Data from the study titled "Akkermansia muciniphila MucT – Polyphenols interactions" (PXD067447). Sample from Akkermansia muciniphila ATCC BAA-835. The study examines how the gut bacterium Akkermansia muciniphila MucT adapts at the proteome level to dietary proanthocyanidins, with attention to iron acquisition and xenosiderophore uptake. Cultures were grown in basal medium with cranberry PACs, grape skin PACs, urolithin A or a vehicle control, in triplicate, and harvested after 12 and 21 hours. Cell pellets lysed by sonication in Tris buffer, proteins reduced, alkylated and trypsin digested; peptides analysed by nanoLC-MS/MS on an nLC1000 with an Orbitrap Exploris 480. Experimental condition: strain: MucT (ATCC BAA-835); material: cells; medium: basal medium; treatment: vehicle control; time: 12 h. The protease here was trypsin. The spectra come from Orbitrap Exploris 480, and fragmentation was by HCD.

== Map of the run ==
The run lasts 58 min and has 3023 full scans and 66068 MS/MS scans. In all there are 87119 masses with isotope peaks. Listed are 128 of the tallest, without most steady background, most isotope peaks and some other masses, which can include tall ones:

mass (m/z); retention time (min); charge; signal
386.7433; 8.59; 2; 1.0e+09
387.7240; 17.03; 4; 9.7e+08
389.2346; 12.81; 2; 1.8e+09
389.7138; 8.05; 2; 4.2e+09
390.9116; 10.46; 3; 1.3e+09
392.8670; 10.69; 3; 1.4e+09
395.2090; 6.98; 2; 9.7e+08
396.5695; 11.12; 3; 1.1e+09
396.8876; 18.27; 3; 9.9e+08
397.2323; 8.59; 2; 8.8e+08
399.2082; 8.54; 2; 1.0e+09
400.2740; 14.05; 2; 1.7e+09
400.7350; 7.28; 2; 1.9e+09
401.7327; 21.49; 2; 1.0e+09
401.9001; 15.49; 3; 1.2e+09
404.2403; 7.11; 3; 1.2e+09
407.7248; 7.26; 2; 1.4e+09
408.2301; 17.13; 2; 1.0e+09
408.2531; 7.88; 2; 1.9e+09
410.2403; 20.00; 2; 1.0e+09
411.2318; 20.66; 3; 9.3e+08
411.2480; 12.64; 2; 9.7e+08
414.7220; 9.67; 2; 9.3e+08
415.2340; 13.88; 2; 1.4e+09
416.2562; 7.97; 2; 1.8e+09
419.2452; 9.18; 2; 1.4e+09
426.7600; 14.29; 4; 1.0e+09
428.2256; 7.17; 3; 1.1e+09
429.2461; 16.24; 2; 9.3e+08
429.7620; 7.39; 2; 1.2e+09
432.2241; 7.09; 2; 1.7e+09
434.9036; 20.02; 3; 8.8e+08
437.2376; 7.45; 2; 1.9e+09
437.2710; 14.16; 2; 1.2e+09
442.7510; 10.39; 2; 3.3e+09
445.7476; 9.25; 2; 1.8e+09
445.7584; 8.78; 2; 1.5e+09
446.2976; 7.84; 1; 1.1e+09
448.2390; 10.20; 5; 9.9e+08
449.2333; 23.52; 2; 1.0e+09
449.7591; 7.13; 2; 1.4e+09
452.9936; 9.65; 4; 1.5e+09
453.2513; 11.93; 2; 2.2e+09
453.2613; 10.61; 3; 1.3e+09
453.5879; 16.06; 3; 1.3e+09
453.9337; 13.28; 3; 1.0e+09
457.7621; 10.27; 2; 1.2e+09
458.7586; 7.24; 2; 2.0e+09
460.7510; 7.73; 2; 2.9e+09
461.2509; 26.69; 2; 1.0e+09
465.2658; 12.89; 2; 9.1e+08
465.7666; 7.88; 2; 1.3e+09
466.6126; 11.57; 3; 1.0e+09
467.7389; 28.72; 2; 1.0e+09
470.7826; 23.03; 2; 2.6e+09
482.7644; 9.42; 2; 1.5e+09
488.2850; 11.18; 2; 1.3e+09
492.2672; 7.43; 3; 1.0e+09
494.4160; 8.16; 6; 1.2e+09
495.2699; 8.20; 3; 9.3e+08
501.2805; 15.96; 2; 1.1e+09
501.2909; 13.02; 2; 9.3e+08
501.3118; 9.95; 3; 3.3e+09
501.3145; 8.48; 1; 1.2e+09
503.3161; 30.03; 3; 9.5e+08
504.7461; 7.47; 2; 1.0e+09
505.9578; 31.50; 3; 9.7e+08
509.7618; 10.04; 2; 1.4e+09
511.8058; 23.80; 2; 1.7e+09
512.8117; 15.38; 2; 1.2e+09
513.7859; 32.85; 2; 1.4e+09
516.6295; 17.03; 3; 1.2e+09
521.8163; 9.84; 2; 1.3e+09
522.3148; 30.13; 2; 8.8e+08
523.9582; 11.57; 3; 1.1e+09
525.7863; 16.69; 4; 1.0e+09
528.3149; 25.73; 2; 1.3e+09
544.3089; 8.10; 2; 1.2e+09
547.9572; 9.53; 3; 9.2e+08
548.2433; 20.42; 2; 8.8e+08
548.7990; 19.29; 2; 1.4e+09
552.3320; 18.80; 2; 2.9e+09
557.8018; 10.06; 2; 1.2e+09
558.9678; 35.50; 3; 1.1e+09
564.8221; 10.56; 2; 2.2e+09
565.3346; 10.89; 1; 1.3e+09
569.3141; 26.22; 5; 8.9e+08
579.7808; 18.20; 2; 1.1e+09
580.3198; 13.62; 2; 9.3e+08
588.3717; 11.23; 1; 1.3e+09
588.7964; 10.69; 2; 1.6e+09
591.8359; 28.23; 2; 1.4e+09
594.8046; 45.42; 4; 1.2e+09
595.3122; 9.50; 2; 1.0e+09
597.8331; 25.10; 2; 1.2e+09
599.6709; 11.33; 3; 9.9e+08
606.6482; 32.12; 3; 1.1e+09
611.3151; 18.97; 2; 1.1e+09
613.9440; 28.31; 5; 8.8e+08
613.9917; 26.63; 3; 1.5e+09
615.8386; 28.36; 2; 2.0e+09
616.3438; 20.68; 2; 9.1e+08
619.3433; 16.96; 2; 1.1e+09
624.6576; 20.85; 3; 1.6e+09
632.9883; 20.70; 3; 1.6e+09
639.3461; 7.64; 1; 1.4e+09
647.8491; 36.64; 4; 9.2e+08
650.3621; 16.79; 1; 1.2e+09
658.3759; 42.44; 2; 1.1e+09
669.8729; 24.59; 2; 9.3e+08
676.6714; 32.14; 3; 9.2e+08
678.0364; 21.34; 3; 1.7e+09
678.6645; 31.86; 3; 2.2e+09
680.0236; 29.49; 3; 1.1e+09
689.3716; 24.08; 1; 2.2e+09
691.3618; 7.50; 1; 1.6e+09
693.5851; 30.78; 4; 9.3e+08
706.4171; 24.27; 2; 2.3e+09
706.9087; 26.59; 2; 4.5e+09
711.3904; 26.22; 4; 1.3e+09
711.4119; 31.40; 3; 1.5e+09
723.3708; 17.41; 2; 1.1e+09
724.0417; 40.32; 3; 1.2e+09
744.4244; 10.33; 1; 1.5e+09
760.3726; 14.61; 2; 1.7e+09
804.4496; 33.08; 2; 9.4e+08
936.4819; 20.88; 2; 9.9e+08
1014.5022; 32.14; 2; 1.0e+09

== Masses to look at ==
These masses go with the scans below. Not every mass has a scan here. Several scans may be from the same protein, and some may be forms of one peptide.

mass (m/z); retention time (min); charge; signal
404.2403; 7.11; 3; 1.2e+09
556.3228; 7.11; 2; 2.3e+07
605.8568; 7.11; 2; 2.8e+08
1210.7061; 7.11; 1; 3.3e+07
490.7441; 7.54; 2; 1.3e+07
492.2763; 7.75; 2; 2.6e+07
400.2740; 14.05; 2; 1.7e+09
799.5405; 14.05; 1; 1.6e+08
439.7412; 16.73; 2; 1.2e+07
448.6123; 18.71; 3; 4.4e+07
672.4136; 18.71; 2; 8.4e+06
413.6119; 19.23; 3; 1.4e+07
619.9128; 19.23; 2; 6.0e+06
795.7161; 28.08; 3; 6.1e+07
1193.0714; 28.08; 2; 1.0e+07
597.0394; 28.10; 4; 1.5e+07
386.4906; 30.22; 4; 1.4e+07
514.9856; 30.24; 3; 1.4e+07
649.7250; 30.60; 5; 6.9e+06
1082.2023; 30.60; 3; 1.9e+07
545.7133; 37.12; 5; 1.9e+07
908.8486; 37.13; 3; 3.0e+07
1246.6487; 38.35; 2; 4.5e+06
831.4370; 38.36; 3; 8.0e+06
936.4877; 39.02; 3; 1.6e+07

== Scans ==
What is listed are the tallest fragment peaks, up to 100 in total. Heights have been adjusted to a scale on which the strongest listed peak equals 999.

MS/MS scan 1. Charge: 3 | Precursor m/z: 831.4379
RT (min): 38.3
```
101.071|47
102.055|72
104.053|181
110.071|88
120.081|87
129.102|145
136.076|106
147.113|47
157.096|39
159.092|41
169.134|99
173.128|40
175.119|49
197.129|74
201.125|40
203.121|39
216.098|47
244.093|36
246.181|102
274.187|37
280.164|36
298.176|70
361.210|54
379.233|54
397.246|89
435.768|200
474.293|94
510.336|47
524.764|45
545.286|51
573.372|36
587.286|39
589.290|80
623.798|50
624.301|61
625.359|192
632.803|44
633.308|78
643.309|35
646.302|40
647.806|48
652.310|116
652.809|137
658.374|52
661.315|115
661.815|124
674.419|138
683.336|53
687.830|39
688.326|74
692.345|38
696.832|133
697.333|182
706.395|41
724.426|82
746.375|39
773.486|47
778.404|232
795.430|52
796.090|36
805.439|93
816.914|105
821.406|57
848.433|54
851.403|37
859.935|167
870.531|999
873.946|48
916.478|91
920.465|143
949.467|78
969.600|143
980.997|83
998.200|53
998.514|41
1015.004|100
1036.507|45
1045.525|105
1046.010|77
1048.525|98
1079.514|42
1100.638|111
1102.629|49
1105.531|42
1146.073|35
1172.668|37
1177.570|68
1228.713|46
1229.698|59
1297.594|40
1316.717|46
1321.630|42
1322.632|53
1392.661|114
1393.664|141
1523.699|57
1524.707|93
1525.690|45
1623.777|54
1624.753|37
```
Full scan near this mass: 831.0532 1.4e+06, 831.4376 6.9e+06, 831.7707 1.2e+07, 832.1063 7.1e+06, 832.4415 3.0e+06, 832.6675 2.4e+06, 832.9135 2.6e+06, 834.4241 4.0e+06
Peptide: VGMTRLFDQESGAMVPVTVIDVK (99%)
Fragment annotation:
101.07: imm(Q)
102.06: imm(E)
104.05: imm(M)
120.08: imm(F)
129.10: a2
147.11: y1
157.10: b2
169.13: int VP-CO
173.13: int VT-CO
197.13: int VP
201.13: int VT
216.10: int SGA
244.09: int DQ
246.18: y2
280.16: int PVT-H2O
298.18: int PVT
361.21: y3
397.25: int VPVT
435.77: y8 2+
474.29: y4
524.76: b9 2+
545.29: b5
589.29: b10 2+
623.80: b11-H2O 2+
624.30: b11-H2O 2+ M+1
625.36: int PVTVID
632.80: b11 2+
652.31: b12-H2O 2+
652.81: b12-NH3 2+
658.37: b6
661.32: b12 2+
661.82: b12 2+ M+1
687.83: b13-H2O 2+
688.33: b13-NH3 2+
696.83: b13 2+
697.33: b13 2+ M+1
773.49: y7
778.40: y15-NH3 2+
805.44: b7
851.40: b16-H2O 2+
870.53: y8
920.47: b8
969.60: y9
1048.53: b9
1100.64: y10
1177.57: b10
1321.63: b12
1322.63: b12 M+1
1392.66: b13
1393.66: b13 M+1
1523.70: b14
1524.71: b14 M+1

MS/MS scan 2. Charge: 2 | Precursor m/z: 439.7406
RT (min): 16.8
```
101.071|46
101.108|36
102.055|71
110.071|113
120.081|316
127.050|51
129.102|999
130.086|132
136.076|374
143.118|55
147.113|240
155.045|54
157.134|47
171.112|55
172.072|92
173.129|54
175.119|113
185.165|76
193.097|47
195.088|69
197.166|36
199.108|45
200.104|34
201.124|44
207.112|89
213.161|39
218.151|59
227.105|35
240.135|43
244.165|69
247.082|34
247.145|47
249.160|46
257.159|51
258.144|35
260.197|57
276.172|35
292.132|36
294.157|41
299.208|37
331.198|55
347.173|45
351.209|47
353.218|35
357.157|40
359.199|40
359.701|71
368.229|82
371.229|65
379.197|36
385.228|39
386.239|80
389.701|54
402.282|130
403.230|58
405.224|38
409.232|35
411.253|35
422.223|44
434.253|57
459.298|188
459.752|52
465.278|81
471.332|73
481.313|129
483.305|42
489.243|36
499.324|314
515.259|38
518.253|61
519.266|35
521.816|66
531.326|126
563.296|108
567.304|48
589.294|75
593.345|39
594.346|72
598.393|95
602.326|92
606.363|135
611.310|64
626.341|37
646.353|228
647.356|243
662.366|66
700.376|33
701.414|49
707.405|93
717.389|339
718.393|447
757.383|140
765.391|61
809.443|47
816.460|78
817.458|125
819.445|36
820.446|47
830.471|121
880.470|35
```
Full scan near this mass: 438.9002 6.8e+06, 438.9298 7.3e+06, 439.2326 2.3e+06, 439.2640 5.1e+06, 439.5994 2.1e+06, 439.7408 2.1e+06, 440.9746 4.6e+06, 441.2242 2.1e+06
Peptide: GNTFAQIK (90%)
Fragment annotation:
101.07: imm(Q)
101.11: imm(K)
120.08: imm(F)
129.10: y1-H2O
130.09: y1-NH3
147.11: y1
155.05: b2-NH3
172.07: b2
260.20: y2
371.23: y3-NH3
459.30: y4
606.36: y5
707.41: y6

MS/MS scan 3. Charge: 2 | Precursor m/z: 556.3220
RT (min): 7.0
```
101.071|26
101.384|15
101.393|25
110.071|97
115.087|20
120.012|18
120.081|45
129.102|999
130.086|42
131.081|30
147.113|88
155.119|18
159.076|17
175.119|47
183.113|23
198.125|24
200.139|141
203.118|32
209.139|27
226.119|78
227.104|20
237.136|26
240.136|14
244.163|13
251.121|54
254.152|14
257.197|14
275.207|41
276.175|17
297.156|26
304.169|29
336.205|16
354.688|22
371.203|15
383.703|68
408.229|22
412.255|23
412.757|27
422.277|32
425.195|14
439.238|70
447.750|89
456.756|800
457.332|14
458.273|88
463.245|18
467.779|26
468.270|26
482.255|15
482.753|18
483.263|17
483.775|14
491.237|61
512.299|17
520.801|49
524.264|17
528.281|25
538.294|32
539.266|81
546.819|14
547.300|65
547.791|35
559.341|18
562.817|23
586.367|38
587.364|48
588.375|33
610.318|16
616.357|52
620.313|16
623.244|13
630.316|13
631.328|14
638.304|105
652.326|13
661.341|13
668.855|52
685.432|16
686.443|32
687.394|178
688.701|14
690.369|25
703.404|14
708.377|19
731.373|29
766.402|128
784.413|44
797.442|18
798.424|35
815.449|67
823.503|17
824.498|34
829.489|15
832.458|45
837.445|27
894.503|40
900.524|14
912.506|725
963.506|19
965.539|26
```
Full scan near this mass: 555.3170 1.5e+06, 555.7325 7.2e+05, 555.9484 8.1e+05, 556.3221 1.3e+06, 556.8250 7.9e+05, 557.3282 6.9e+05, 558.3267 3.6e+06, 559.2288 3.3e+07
Peptide: AKPQAGHFKK (99%)
Fragment annotation:
101.07: imm(Q)
110.07: imm(H)
120.08: imm(F)
129.10: y1-H2O
130.09: y1-NH3
147.11: y1
183.11: b2-NH3
198.13: int PQ-CO
200.14: b2
226.12: int PQ
240.14: b5-NH3 2+
257.20: y2-H2O
275.21: y2
297.16: int PQA
408.23: y7 2+
422.28: y3
456.76: y8 2+
491.24: int PQAGH
520.80: y9 2+
559.34: y4
616.36: y5
638.30: int PQAGHF
687.39: y6
690.37: b7
798.42: y7-NH3
815.45: y7
837.45: b8
912.51: y8
965.54: b9

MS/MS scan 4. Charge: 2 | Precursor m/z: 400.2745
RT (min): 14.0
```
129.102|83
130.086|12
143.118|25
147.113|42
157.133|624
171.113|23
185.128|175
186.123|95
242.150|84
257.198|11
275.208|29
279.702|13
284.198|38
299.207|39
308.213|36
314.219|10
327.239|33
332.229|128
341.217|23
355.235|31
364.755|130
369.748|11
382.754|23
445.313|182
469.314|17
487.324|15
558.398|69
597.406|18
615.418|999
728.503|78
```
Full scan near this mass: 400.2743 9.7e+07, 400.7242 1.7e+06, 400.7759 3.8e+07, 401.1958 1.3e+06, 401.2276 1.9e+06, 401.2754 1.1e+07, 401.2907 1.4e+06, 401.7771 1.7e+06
Peptide: ALGLIGKK (99%)
Fragment annotation:
129.10: y1-H2O
130.09: y1-NH3
143.12: int LG-CO
147.11: y1
157.13: a2
171.11: int LG
185.13: b2
186.12: int GK
242.15: b3
257.20: y2-H2O
275.21: y2
279.70: y5 2+
284.20: int LGL
299.21: int IGK
308.21: y6 2+
314.22: y3-H2O
327.24: a4
332.23: y3
341.22: int GLIG
355.24: b4
364.76: y7 2+
445.31: y4
558.40: y5
615.42: y6
728.50: y7

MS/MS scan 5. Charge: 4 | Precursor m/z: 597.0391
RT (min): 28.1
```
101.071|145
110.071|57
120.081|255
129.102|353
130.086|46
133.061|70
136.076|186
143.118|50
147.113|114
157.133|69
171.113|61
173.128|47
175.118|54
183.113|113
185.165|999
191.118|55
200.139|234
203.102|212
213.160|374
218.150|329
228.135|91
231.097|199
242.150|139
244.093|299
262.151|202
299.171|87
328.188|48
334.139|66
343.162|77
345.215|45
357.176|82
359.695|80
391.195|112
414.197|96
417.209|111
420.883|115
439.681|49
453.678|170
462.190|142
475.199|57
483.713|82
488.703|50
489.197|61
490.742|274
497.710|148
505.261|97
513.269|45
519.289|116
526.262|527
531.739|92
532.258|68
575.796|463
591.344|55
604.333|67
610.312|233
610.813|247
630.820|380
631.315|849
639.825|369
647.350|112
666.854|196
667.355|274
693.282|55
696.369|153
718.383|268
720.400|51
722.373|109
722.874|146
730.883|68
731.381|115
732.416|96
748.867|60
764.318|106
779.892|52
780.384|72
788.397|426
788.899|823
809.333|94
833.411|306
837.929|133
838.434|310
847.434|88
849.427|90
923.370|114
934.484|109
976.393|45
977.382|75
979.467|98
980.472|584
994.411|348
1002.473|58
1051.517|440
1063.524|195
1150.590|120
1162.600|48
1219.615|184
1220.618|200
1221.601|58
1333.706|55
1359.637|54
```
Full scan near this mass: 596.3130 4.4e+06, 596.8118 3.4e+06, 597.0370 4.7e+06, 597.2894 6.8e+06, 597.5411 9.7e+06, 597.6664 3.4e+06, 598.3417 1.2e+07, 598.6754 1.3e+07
Peptide: TEDKDGYNAIQVAFDAQKESR (99%)
Fragment annotation:
101.07: imm(Q)
120.08: imm(F)
136.08: imm(Y)
143.12: int VA-CO
171.11: int VA
175.12: y1
200.14: int QV-CO
203.10: a2
228.14: int QV
231.10: b2
242.15: int IQ
262.15: y2
299.17: int NAI
334.14: int AFD
359.70: y6 2+
391.20: y3
417.21: y7 2+
453.68: b8-NH3 2+
462.19: b8 2+
488.70: b9-H2O 2+
489.20: b9-NH3 2+
490.74: y8 2+
497.71: b9 2+
519.29: y4
526.26: y9 2+
575.80: y10 2+
630.82: y11-H2O 2+
631.32: y11-NH3 2+
639.83: y11 2+
647.35: y5
696.37: y12 2+
718.38: y6
722.87: y13-H2O 2+
809.33: b7
833.41: y7
923.37: b8
976.39: b9-H2O
977.38: b9-NH3
980.47: y8
994.41: b9
1051.52: y9
1150.59: y10

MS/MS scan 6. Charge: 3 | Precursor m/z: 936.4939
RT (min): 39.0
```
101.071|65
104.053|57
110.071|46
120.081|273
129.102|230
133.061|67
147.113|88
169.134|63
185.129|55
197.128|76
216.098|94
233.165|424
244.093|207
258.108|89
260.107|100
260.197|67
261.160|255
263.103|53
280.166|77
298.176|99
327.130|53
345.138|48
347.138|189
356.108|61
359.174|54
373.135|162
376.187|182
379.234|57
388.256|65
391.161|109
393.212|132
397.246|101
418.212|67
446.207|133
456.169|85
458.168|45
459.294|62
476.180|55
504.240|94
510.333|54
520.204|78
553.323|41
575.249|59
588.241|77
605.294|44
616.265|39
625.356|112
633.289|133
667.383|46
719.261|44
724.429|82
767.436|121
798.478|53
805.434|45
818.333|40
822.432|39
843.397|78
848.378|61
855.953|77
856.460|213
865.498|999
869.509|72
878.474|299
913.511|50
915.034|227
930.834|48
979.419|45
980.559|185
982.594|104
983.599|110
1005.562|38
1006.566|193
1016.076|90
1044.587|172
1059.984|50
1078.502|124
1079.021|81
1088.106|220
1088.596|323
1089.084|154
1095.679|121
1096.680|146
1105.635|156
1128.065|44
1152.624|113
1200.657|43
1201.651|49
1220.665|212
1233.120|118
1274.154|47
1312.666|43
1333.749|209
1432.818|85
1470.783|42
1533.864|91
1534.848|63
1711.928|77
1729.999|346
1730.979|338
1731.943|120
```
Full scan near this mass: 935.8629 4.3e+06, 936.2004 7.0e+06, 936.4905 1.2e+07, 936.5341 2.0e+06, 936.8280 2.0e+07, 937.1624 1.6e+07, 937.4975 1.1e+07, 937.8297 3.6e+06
Compared with scan 2, this peptide measures about 1928.99 Da heavier. The peaks in common include scan 2's y1, y2 and y4.
Peptide: LFDQESGAMVPVTVIDVKGNTFAQIK (99%)
Fragment annotation:
101.07: imm(Q)
104.05: imm(M)
120.08: imm(F)
129.10: y1-H2O
147.11: y1
169.13: int VP-CO
197.13: int VP
216.10: int NT
233.17: a2
244.09: int DQ
258.11: int QE
260.11: int GAM
260.20: y2
261.16: b2
263.10: int FD
280.17: int PVT-H2O
298.18: int PVT
347.14: int SGAM
359.17: int GAMV
373.14: int DQE
376.19: b3
388.26: y3
391.16: int FDQ
397.25: int VPVT
459.29: y4
504.24: b4
510.33: int PVTVI
520.20: int FDQE
553.32: y10 2+
605.29: a5
616.27: b5-NH3
625.36: int PVTVID
633.29: b5
667.38: y12 2+
767.44: y14 2+
848.38: b8
865.50: y16 2+
878.47: y8
915.03: y17 2+
979.42: b9
980.56: y18 2+
1006.57: y9
1016.08: y19 2+
1044.59: y20 2+
1088.11: y21 2+
1105.64: y10
1152.62: y22 2+
1220.67: y11
1274.15: y24 2+
1333.75: y12
1432.82: y13
1533.86: y14
1730.00: y16
Probable second peptide in the scan: KILADSGIAIIPADNLDEAAQKAVAAVK, charge 3, m/z 935.86; its peaks: b8 798.48, b9 869.51, b10 982.59, b11 1095.68, y12 1200.66

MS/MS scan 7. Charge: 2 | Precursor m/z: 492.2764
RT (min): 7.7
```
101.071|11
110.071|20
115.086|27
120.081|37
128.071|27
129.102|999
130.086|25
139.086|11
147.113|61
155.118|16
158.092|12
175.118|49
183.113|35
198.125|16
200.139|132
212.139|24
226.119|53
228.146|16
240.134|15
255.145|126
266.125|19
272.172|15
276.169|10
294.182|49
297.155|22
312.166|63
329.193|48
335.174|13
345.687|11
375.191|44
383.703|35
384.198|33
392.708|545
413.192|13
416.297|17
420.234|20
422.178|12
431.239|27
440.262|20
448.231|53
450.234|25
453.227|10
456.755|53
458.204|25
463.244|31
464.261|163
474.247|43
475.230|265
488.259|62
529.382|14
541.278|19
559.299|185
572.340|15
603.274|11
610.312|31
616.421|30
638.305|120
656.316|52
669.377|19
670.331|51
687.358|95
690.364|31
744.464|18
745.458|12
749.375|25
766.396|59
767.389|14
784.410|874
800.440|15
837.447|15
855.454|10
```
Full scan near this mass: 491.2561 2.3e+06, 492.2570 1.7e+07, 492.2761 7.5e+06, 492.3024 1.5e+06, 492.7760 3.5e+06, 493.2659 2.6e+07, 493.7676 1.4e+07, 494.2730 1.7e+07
Compared with scan 3, the neutral mass is about 128.09 Da lighter. The peaks in common include that scan's b2, b7 and y1. Moved by the same mass: scan 3's y3 to 294.18 (y2 here), y4 to 431.24 (y3 here), y5 to 488.26 (y4 here), y6 to 559.30 (y5 here), y7 to 687.36 (y6 here).
Peptide: AKPQAGHFK (99%)
Fragment annotation:
101.07: imm(Q)
110.07: imm(H)
120.08: imm(F)
129.10: y1-H2O
130.09: y1-NH3
147.11: y1
183.11: b2-NH3
198.13: int PQ-CO
200.14: b2
226.12: int PQ
240.13: b5-NH3 2+
266.13: int AGH
276.17: y2-H2O
294.18: y2
297.16: int PQA
345.69: b7 2+
384.20: y7-NH3 2+
392.71: y7 2+
413.19: int AGHF
431.24: y3
456.76: y8 2+
488.26: y4
559.30: y5
638.31: int PQAGHF
670.33: y6-NH3
687.36: y6
690.36: b7
767.39: y7-NH3
784.41: y7

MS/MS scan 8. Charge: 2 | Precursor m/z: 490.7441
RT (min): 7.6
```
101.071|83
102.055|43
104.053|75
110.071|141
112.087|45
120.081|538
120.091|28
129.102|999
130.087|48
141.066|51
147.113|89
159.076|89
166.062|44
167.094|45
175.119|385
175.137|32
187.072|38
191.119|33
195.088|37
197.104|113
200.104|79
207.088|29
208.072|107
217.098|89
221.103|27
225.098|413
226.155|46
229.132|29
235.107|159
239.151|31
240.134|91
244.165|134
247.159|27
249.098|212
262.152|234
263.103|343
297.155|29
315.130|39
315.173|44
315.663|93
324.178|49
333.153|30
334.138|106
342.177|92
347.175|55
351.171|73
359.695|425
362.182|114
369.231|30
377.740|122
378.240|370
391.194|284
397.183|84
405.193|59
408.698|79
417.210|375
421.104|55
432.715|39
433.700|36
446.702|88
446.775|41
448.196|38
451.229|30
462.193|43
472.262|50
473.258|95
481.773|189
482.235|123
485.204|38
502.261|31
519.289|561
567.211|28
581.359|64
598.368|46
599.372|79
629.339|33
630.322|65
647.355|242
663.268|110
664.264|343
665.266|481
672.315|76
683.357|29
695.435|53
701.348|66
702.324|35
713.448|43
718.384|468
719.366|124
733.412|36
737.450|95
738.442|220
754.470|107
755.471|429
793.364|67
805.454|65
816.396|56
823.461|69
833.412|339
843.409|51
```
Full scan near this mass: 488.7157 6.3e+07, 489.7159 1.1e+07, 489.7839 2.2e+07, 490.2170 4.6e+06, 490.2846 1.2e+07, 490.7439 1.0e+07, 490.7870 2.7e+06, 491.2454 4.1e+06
Against scan 5, the neutral mass is about 1404.65 Da lighter. Recurring here: scan 5's y1, y2, y3, y4, y6, y6 2+, y7 and y7 2+.
Peptide: FDAQKESR (99%)
Fragment annotation:
101.07: imm(Q)
102.06: imm(E)
112.09: imm(R-NH3)
120.08: imm(F)
159.08: int DA-CO
175.12: y1
187.07: int DA
200.10: int AQ
235.11: a2
262.15: y2
263.10: b2
315.13: int DAQ
315.17: y5-H2O 2+
315.66: y5-NH3 2+
324.18: y5 2+
334.14: b3
359.70: y6 2+
391.19: y3
408.70: y7-NH3 2+
417.21: y7 2+
482.24: precursor-NH3 2+
502.26: y4-NH3
519.29: y4
629.34: y5-H2O
630.32: y5-NH3
718.38: y6
833.41: y7

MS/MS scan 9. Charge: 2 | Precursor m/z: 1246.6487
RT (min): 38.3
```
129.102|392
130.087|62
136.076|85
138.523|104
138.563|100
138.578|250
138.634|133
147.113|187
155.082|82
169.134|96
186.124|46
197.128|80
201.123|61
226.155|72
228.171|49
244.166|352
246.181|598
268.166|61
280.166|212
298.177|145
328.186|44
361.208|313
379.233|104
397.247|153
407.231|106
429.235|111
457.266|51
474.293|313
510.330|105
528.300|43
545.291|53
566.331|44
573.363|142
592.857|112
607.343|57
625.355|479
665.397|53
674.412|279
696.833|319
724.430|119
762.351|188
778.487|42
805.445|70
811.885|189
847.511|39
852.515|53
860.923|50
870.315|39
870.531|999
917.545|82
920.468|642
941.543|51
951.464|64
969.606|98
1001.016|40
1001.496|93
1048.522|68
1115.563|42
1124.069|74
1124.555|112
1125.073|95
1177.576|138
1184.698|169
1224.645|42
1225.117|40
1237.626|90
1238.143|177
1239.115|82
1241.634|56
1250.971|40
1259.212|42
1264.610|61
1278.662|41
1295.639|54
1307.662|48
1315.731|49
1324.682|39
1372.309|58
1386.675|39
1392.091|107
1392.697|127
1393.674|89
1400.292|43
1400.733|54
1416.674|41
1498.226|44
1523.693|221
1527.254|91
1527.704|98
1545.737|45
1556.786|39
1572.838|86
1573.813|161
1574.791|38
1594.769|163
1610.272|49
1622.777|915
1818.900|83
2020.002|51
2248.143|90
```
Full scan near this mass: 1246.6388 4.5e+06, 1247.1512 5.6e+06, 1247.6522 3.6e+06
Same neutral mass as scan 1, at another charge and at about the same time. The peaks in common include scan 1's b13 2+, b14, y1, y2, y3, y4, y8 and y9.
Peptide: VGMTRLFDQESGAMVPVTVIDVK (99%)
Fragment annotation:
129.10: a2
130.09: y1-NH3
147.11: y1
169.13: int VP-CO
197.13: int VP
201.12: int VT
228.17: y2-H2O
246.18: y2
280.17: int PVT-H2O
298.18: int PVT
328.19: int VID
361.21: y3
397.25: int VPVT
429.24: int TVID
457.27: y4-NH3
474.29: y4
510.33: int PVTVI
545.29: b5
573.36: y5
625.36: int PVTVID
674.41: y6
696.83: b13 2+
762.35: b14 2+
805.45: b7
811.89: b15 2+
852.52: y8-H2O
870.53: y8
920.47: b8
951.46: b18-H2O 2+
969.61: y9
1001.02: b19-H2O 2+
1001.50: b19-NH3 2+
1048.52: b9
1115.56: b21-NH3 2+
1124.07: b21 2+
1177.58: b10
1237.63: precursor-H2O 2+
1238.14: precursor-NH3 2+
1264.61: b11
1315.73: y13
1523.69: b14
1572.84: y15
1594.77: a15
1622.78: b15
1818.90: b17

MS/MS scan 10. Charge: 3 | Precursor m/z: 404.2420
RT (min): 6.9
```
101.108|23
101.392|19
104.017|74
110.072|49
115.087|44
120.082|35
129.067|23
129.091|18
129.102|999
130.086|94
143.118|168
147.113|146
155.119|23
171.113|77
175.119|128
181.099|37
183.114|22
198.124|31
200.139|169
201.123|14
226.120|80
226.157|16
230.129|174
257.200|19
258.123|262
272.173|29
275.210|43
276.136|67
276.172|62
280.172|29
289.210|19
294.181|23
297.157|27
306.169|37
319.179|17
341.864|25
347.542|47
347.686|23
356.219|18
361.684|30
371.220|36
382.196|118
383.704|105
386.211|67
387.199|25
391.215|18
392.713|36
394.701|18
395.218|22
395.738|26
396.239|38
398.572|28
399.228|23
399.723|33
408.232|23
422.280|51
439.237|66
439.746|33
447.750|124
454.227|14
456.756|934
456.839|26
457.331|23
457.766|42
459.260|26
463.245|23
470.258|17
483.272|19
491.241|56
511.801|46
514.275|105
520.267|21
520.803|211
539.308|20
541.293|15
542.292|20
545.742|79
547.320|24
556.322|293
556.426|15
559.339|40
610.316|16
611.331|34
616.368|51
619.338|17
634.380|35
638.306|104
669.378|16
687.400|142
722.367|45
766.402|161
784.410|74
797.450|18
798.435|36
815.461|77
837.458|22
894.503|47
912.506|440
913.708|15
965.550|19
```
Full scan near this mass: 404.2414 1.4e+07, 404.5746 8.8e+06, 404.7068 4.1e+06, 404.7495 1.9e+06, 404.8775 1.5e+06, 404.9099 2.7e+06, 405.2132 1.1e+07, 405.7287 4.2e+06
Relative to scan 3, the neutral mass is about 99.07 Da heavier. The two peak together, so the shorter may have broken off the longer in the ion source. The peaks in common include scan 3's y4, y5, y6, y7, y7 2+, y8, y8 2+ and y9 2+.
Peptide: VAKPQAGHFKK (99%)
Fragment annotation:
101.11: imm(K)
110.07: imm(H)
120.08: imm(F)
129.07: int AG
129.10: y1-H2O
130.09: y1-NH3
143.12: a2
147.11: y1
171.11: b2
198.12: int PQ-CO
200.14: int AK
226.12: int PQ
226.16: int KP
257.20: y2-H2O
275.21: y2
276.17: int FK
280.17: y4 2+
297.16: int PQA
371.22: y10 3+
386.21: b8-H2O 2+
395.22: b8 2+
398.57: precursor-NH3 3+
399.72: y7-NH3 2+
408.23: y7 2+
422.28: y3
456.76: y8 2+
491.24: int PQAGH
520.80: y9 2+
556.32: y10 2+
559.34: y4
616.37: y5
634.38: b7-H2O
638.31: int PQAGHF
687.40: y6
798.44: y7-NH3
815.46: y7
912.51: y8

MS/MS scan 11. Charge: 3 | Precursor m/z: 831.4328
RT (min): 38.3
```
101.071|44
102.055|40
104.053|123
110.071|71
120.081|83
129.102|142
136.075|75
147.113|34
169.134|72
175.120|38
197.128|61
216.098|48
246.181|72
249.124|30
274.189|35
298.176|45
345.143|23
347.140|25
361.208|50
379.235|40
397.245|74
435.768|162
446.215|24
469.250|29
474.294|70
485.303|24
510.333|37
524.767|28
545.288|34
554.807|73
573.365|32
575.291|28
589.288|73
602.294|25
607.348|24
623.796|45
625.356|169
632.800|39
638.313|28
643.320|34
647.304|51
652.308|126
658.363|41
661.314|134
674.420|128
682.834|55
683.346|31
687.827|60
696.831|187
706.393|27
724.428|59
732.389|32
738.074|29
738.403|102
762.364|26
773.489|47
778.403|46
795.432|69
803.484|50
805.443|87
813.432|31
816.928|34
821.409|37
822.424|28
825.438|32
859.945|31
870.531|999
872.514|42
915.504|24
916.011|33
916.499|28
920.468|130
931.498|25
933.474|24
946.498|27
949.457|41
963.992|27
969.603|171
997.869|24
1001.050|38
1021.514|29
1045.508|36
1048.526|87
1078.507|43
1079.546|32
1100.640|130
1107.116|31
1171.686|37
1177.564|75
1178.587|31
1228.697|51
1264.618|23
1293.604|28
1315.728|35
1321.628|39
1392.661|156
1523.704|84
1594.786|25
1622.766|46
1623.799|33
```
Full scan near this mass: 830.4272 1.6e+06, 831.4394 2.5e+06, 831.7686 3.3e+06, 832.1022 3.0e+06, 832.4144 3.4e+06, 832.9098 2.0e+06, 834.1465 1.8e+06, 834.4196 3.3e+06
Same neutral mass as scan 9, at another charge and at about the same time. Shared peaks include scan 9's y2, y3, y4, y5, y6, y8, y9 and y13.
Peptide: VGMTRLFDQESGAMVPVTVIDVK (99%)
Fragment annotation:
101.07: imm(Q)
102.06: imm(E)
104.05: imm(M)
120.08: imm(F)
129.10: a2
147.11: y1
169.13: int VP-CO
197.13: int VP
216.10: int SGA
246.18: y2
298.18: int PVT
345.14: int QES
347.14: int SGAM
361.21: y3
397.25: int VPVT
435.77: y8 2+
474.29: y4
485.30: y9 2+
510.33: int PVTVI
524.77: b9 2+
545.29: b5
573.37: y5
589.29: b10 2+
623.80: b11-H2O 2+
625.36: int PVTVID
632.80: b11 2+
652.31: b12-H2O 2+
658.36: b6
661.31: b12 2+
674.42: y6
687.83: b13-H2O 2+
696.83: b13 2+
762.36: b14 2+
773.49: y7
778.40: y15-NH3 2+
805.44: b7
825.44: precursor-H2O 3+
870.53: y8
920.47: b8
969.60: y9
1048.53: b9
1100.64: y10
1171.69: y11
1177.56: b10
1228.70: y12
1264.62: b11
1315.73: y13
1321.63: b12
1392.66: b13
1523.70: b14
1622.77: b15

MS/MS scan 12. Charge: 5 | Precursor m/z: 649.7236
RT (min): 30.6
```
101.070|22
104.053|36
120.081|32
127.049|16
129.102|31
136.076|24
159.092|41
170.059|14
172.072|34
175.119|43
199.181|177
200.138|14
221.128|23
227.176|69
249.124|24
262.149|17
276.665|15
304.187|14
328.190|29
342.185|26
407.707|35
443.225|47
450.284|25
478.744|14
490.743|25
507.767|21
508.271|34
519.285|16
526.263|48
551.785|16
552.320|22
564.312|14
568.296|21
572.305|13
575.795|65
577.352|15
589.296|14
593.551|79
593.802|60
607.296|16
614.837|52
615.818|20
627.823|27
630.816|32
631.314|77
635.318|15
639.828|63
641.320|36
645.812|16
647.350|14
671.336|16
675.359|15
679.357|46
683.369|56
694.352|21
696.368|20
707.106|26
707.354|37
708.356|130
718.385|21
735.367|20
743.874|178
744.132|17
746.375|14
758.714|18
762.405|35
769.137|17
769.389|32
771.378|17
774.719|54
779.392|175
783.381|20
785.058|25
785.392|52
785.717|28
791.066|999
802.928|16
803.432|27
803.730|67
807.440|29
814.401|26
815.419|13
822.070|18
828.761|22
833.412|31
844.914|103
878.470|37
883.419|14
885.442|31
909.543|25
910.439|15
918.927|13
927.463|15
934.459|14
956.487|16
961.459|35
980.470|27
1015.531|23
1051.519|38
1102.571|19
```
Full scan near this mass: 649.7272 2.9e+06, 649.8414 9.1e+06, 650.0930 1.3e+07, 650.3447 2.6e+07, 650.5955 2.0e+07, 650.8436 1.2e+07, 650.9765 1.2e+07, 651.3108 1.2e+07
Compared with scan 5, this peptide measures about 859.45 Da heavier. The peaks in common include scan 5's y6, y7, y8 2+, y9, y9 2+, y10 2+, y11 2+ and y12 2+.
Peptide: GNTFAQIKTEDKDGYNAIQVAFDAQKESR (90%)
Fragment annotation:
101.07: imm(Q)
120.08: imm(F)
136.08: imm(Y)
172.07: b2
175.12: y1
262.15: y2
490.74: y8 2+
519.29: y4
526.26: y9 2+
575.80: y10 2+
630.82: y11-H2O 2+
631.31: y11-NH3 2+
639.83: y11 2+
647.35: y5
696.37: y12 2+
718.39: y6
833.41: y7
918.93: b17-NH3 2+
1051.52: y9
Probable second peptide in the scan: LLPLRNAMMAAGQQSHALEDFKR, charge 4, m/z 650.09; its peaks: b2 227.18, y3 450.28, y5 694.35, y6 807.44, y7 878.47, y8 1015.53, y9 1102.57

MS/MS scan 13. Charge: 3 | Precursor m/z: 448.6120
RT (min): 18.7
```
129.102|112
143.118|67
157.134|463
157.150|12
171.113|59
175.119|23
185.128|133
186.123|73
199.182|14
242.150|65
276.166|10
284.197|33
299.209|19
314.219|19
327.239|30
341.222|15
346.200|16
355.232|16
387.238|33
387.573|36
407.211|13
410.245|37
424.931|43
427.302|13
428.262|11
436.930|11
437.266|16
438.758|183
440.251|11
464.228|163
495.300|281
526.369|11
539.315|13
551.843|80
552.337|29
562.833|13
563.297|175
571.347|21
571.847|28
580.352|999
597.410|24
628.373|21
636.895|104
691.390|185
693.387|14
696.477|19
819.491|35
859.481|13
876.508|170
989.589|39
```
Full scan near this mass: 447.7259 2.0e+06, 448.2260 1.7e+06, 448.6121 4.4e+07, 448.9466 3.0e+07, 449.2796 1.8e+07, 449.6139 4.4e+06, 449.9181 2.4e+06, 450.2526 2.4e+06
Against scan 4, the neutral mass is about 544.28 Da heavier. The peaks in common include that scan's b2, b3 and b4. Shifted by that mass, divided by the ion's charge: scan 4's y1 to 691.39 (y6 here), y2 to 819.49 (y7 here), y3 to 876.51 (y8 here), y4 to 989.59 (y9 here), y5 2+ to 551.84 (y10 2+ here).
Peptide: ALGLIGKKVGMTR (99%)
Fragment annotation:
143.12: int LG-CO
157.13: a2
171.11: int LG
175.12: y1
185.13: b2
186.12: int GK
242.15: b3
276.17: y2
284.20: int LGL
299.21: int IGK
314.22: int GKK
327.24: a4
346.20: y6 2+
355.23: b4
387.24: y11 3+
387.57: y11 3+ M+1
407.21: y3
410.25: y7 2+
424.93: y12 3+
427.30: int IGKK
438.76: y8 2+
464.23: y4
495.30: y9 2+
551.84: y10 2+
563.30: y5
571.35: y11-H2O 2+
571.85: y11-H2O 2+ M+1
580.35: y11 2+
636.90: y12 2+
691.39: y6
819.49: y7
859.48: y8-NH3
876.51: y8
989.59: y9

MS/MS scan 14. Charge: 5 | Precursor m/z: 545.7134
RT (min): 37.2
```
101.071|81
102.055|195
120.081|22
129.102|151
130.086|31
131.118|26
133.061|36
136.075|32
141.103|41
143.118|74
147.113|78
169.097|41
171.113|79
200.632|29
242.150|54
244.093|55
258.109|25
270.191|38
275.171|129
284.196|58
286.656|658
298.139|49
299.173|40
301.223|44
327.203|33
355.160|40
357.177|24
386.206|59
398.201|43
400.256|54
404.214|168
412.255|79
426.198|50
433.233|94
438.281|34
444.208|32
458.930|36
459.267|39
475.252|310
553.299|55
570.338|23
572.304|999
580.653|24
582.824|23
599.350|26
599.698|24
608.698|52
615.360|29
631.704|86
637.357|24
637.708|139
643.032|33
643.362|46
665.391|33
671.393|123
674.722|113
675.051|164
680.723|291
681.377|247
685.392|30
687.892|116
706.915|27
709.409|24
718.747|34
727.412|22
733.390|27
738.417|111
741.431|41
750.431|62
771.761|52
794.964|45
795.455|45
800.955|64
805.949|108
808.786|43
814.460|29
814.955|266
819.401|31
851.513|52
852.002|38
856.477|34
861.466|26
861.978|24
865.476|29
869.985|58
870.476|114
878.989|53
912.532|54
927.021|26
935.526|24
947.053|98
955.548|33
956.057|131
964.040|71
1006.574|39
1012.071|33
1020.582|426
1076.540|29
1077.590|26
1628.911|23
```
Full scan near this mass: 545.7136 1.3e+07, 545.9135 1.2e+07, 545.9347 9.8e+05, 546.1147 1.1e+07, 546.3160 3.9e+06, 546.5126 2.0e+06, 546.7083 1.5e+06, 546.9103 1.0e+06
Peptide: LGIQPTKLLKEFRVEASELPAEGAK (90%)
Fragment annotation:
101.07: imm(Q)
102.06: imm(E)
120.08: imm(F)
129.10: y1-H2O
130.09: y1-NH3
141.10: int PA-CO
143.12: a2
147.11: y1
169.10: int PA
171.11: b2
242.15: int IQ
258.11: int AEG
275.17: y3
284.20: b3
286.66: y6 2+
298.14: int PAE
299.17: int GIQ
327.20: int PTK
355.16: int PAEG
386.21: y4-H2O
404.21: y4
412.26: b4
426.20: int PAEGA
475.25: y5
572.30: y6
608.70: b16 3+
637.71: b17 3+
680.72: b18 3+
685.39: y7
771.76: y21 3+
814.46: y22 3+
912.53: b16 2+
947.05: b17-H2O 2+
956.06: b17 2+
1012.07: b18-NH3 2+
1020.58: b18 2+

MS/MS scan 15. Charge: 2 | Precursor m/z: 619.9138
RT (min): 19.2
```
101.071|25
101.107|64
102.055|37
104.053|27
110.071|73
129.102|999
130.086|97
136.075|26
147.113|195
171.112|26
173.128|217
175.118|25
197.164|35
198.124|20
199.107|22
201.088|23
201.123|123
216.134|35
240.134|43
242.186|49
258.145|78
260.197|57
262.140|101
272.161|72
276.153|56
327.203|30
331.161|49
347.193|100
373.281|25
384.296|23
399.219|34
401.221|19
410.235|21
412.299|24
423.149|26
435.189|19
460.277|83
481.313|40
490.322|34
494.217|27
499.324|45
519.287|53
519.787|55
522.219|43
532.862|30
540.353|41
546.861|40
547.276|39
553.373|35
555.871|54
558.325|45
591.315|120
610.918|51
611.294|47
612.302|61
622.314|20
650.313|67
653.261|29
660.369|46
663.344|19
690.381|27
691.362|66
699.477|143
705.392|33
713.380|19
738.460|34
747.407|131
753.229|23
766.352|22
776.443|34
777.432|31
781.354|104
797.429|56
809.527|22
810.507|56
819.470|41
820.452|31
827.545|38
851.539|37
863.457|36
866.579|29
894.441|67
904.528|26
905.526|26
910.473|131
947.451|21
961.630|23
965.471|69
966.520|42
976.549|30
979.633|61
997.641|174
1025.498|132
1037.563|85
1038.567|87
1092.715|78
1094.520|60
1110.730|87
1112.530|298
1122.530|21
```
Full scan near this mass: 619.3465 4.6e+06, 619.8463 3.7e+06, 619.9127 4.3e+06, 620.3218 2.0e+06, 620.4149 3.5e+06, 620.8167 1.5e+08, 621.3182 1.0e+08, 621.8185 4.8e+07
Peptide: KLGIQPTKLLK (99%)
Fragment annotation:
101.07: imm(Q)
101.11: a1
129.10: y1-H2O
130.09: y1-NH3
147.11: y1
242.19: b2
260.20: y2
327.20: int PTK
373.28: y3
384.30: a4
412.30: b4
481.31: b9-H2O 2+
490.32: b9 2+
499.32: y9 2+
540.35: b5
546.86: b10 2+
553.37: int PTKLL
555.87: y10 2+
610.92: precursor-H2O 2+
699.48: y6
738.46: b7
809.53: y7-H2O
810.51: y7-NH3
827.55: y7
961.63: b9-H2O
979.63: b9
997.64: y9
1092.72: b10
1110.73: y10
Probable second peptide in the scan: KSDYGVMLAEK, charge 2, m/z 620.82; its peaks: b2 216.13, y2 276.15, b3 331.16, y3 347.19, y4 460.28, y5 591.32, b6 650.31, y7 747.41, b7 781.35, b8 894.44, y8 910.47, b9 965.47, y9 1025.50, b10 1094.52, y10 1112.53

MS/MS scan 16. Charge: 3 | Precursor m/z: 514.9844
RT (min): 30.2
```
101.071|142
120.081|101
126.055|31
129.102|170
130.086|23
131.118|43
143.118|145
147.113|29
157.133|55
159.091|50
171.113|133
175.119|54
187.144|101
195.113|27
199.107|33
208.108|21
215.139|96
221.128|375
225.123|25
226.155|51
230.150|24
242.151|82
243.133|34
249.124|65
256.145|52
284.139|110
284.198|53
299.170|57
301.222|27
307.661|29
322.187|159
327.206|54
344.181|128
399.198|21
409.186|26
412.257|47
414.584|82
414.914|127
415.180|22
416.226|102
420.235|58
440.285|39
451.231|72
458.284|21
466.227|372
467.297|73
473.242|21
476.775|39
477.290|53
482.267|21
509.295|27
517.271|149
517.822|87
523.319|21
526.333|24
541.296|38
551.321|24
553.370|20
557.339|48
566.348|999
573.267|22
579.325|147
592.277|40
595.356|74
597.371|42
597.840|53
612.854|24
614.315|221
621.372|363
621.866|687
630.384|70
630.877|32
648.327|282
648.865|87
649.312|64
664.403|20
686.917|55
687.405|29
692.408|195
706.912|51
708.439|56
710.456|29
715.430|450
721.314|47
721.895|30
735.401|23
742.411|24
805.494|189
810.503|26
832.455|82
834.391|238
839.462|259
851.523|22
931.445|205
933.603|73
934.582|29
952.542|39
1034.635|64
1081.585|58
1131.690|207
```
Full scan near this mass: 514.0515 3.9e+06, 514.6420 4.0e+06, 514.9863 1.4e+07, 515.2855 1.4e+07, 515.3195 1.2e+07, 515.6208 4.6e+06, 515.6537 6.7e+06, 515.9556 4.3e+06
Compared with scan 14, the neutral mass is about 1181.60 Da lighter. The peaks in common include scan 14's b2, b3 and b4.
Peptide: LGIQPTKLLKEFR (99%)
Fragment annotation:
101.07: imm(Q)
120.08: imm(F)
143.12: a2
171.11: b2
175.12: y1
199.11: int PT
230.15: int TK
242.15: int IQ
284.20: b3
299.17: int GIQ
322.19: y2
412.26: b4
440.29: int PTKL
451.23: y3
458.28: y11 3+
467.30: y7 2+
477.29: y12 3+
517.82: y8 2+
553.37: int PTKLL
557.34: y9-H2O 2+
566.35: y9 2+
579.33: y4
621.37: y10-H2O 2+
621.87: y10-NH3 2+
630.38: y10 2+
686.92: y11 2+
692.41: y5
706.91: y12-NH3 2+
715.43: y12 2+
805.49: y6
1034.64: y8
1131.69: y9
Probable second peptide in the scan: TFTLELPKPPSGEK, charge 3, m/z 515.28; its peaks: y1 147.11, b2 249.12, y6 614.32, y7 742.41, y8 839.46, y9 952.54, y10 1081.59

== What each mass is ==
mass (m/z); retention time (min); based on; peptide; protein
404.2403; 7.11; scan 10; VAKPQAGHFKK; rplC
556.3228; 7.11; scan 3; AKPQAGHFKK; rplC
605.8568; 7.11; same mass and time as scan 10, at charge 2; VAKPQAGHFKK; rplC
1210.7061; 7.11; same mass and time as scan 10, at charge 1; VAKPQAGHFKK; rplC
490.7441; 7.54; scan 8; FDAQKESR; rplC
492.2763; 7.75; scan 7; AKPQAGHFK; rplC
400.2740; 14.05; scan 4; ALGLIGKK; rplC
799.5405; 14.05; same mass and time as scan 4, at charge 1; ALGLIGKK; rplC
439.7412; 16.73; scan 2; GNTFAQIK; rplC
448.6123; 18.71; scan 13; ALGLIGKKVGMTR; rplC
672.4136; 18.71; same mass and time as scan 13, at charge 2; ALGLIGKKVGMTR; rplC
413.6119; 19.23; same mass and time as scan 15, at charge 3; KLGIQPTKLLK; rplC
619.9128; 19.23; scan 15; KLGIQPTKLLK; rplC
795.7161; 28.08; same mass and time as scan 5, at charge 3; TEDKDGYNAIQVAFDAQKESR; rplC
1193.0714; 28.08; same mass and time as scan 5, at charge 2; TEDKDGYNAIQVAFDAQKESR; rplC
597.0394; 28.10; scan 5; TEDKDGYNAIQVAFDAQKESR; rplC
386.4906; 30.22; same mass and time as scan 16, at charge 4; LGIQPTKLLKEFR; rplC
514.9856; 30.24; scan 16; LGIQPTKLLKEFR; rplC
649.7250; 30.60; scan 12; GNTFAQIKTEDKDGYNAIQVAFDAQKESR; rplC
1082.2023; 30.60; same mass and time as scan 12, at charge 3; GNTFAQIKTEDKDGYNAIQVAFDAQKESR; rplC
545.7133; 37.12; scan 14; LGIQPTKLLKEFRVEASELPAEGAK; rplC
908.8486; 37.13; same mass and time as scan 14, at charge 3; LGIQPTKLLKEFRVEASELPAEGAK; rplC
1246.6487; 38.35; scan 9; VGMTRLFDQESGAMVPVTVIDVK; rplC
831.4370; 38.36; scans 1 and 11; VGMTRLFDQESGAMVPVTVIDVK; rplC
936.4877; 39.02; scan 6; LFDQESGAMVPVTVIDVKGNTFAQIK; rplC

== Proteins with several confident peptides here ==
- Scans 1, 2, 3, 4, 5, 6, 7, 8, 9, 10, 11, 12, 13, 14, 15 and 16: 14 peptides of Large ribosomal subunit protein uL3 (rplC, B2UMU0). These scans cover residues 2-97 of its 211 residues.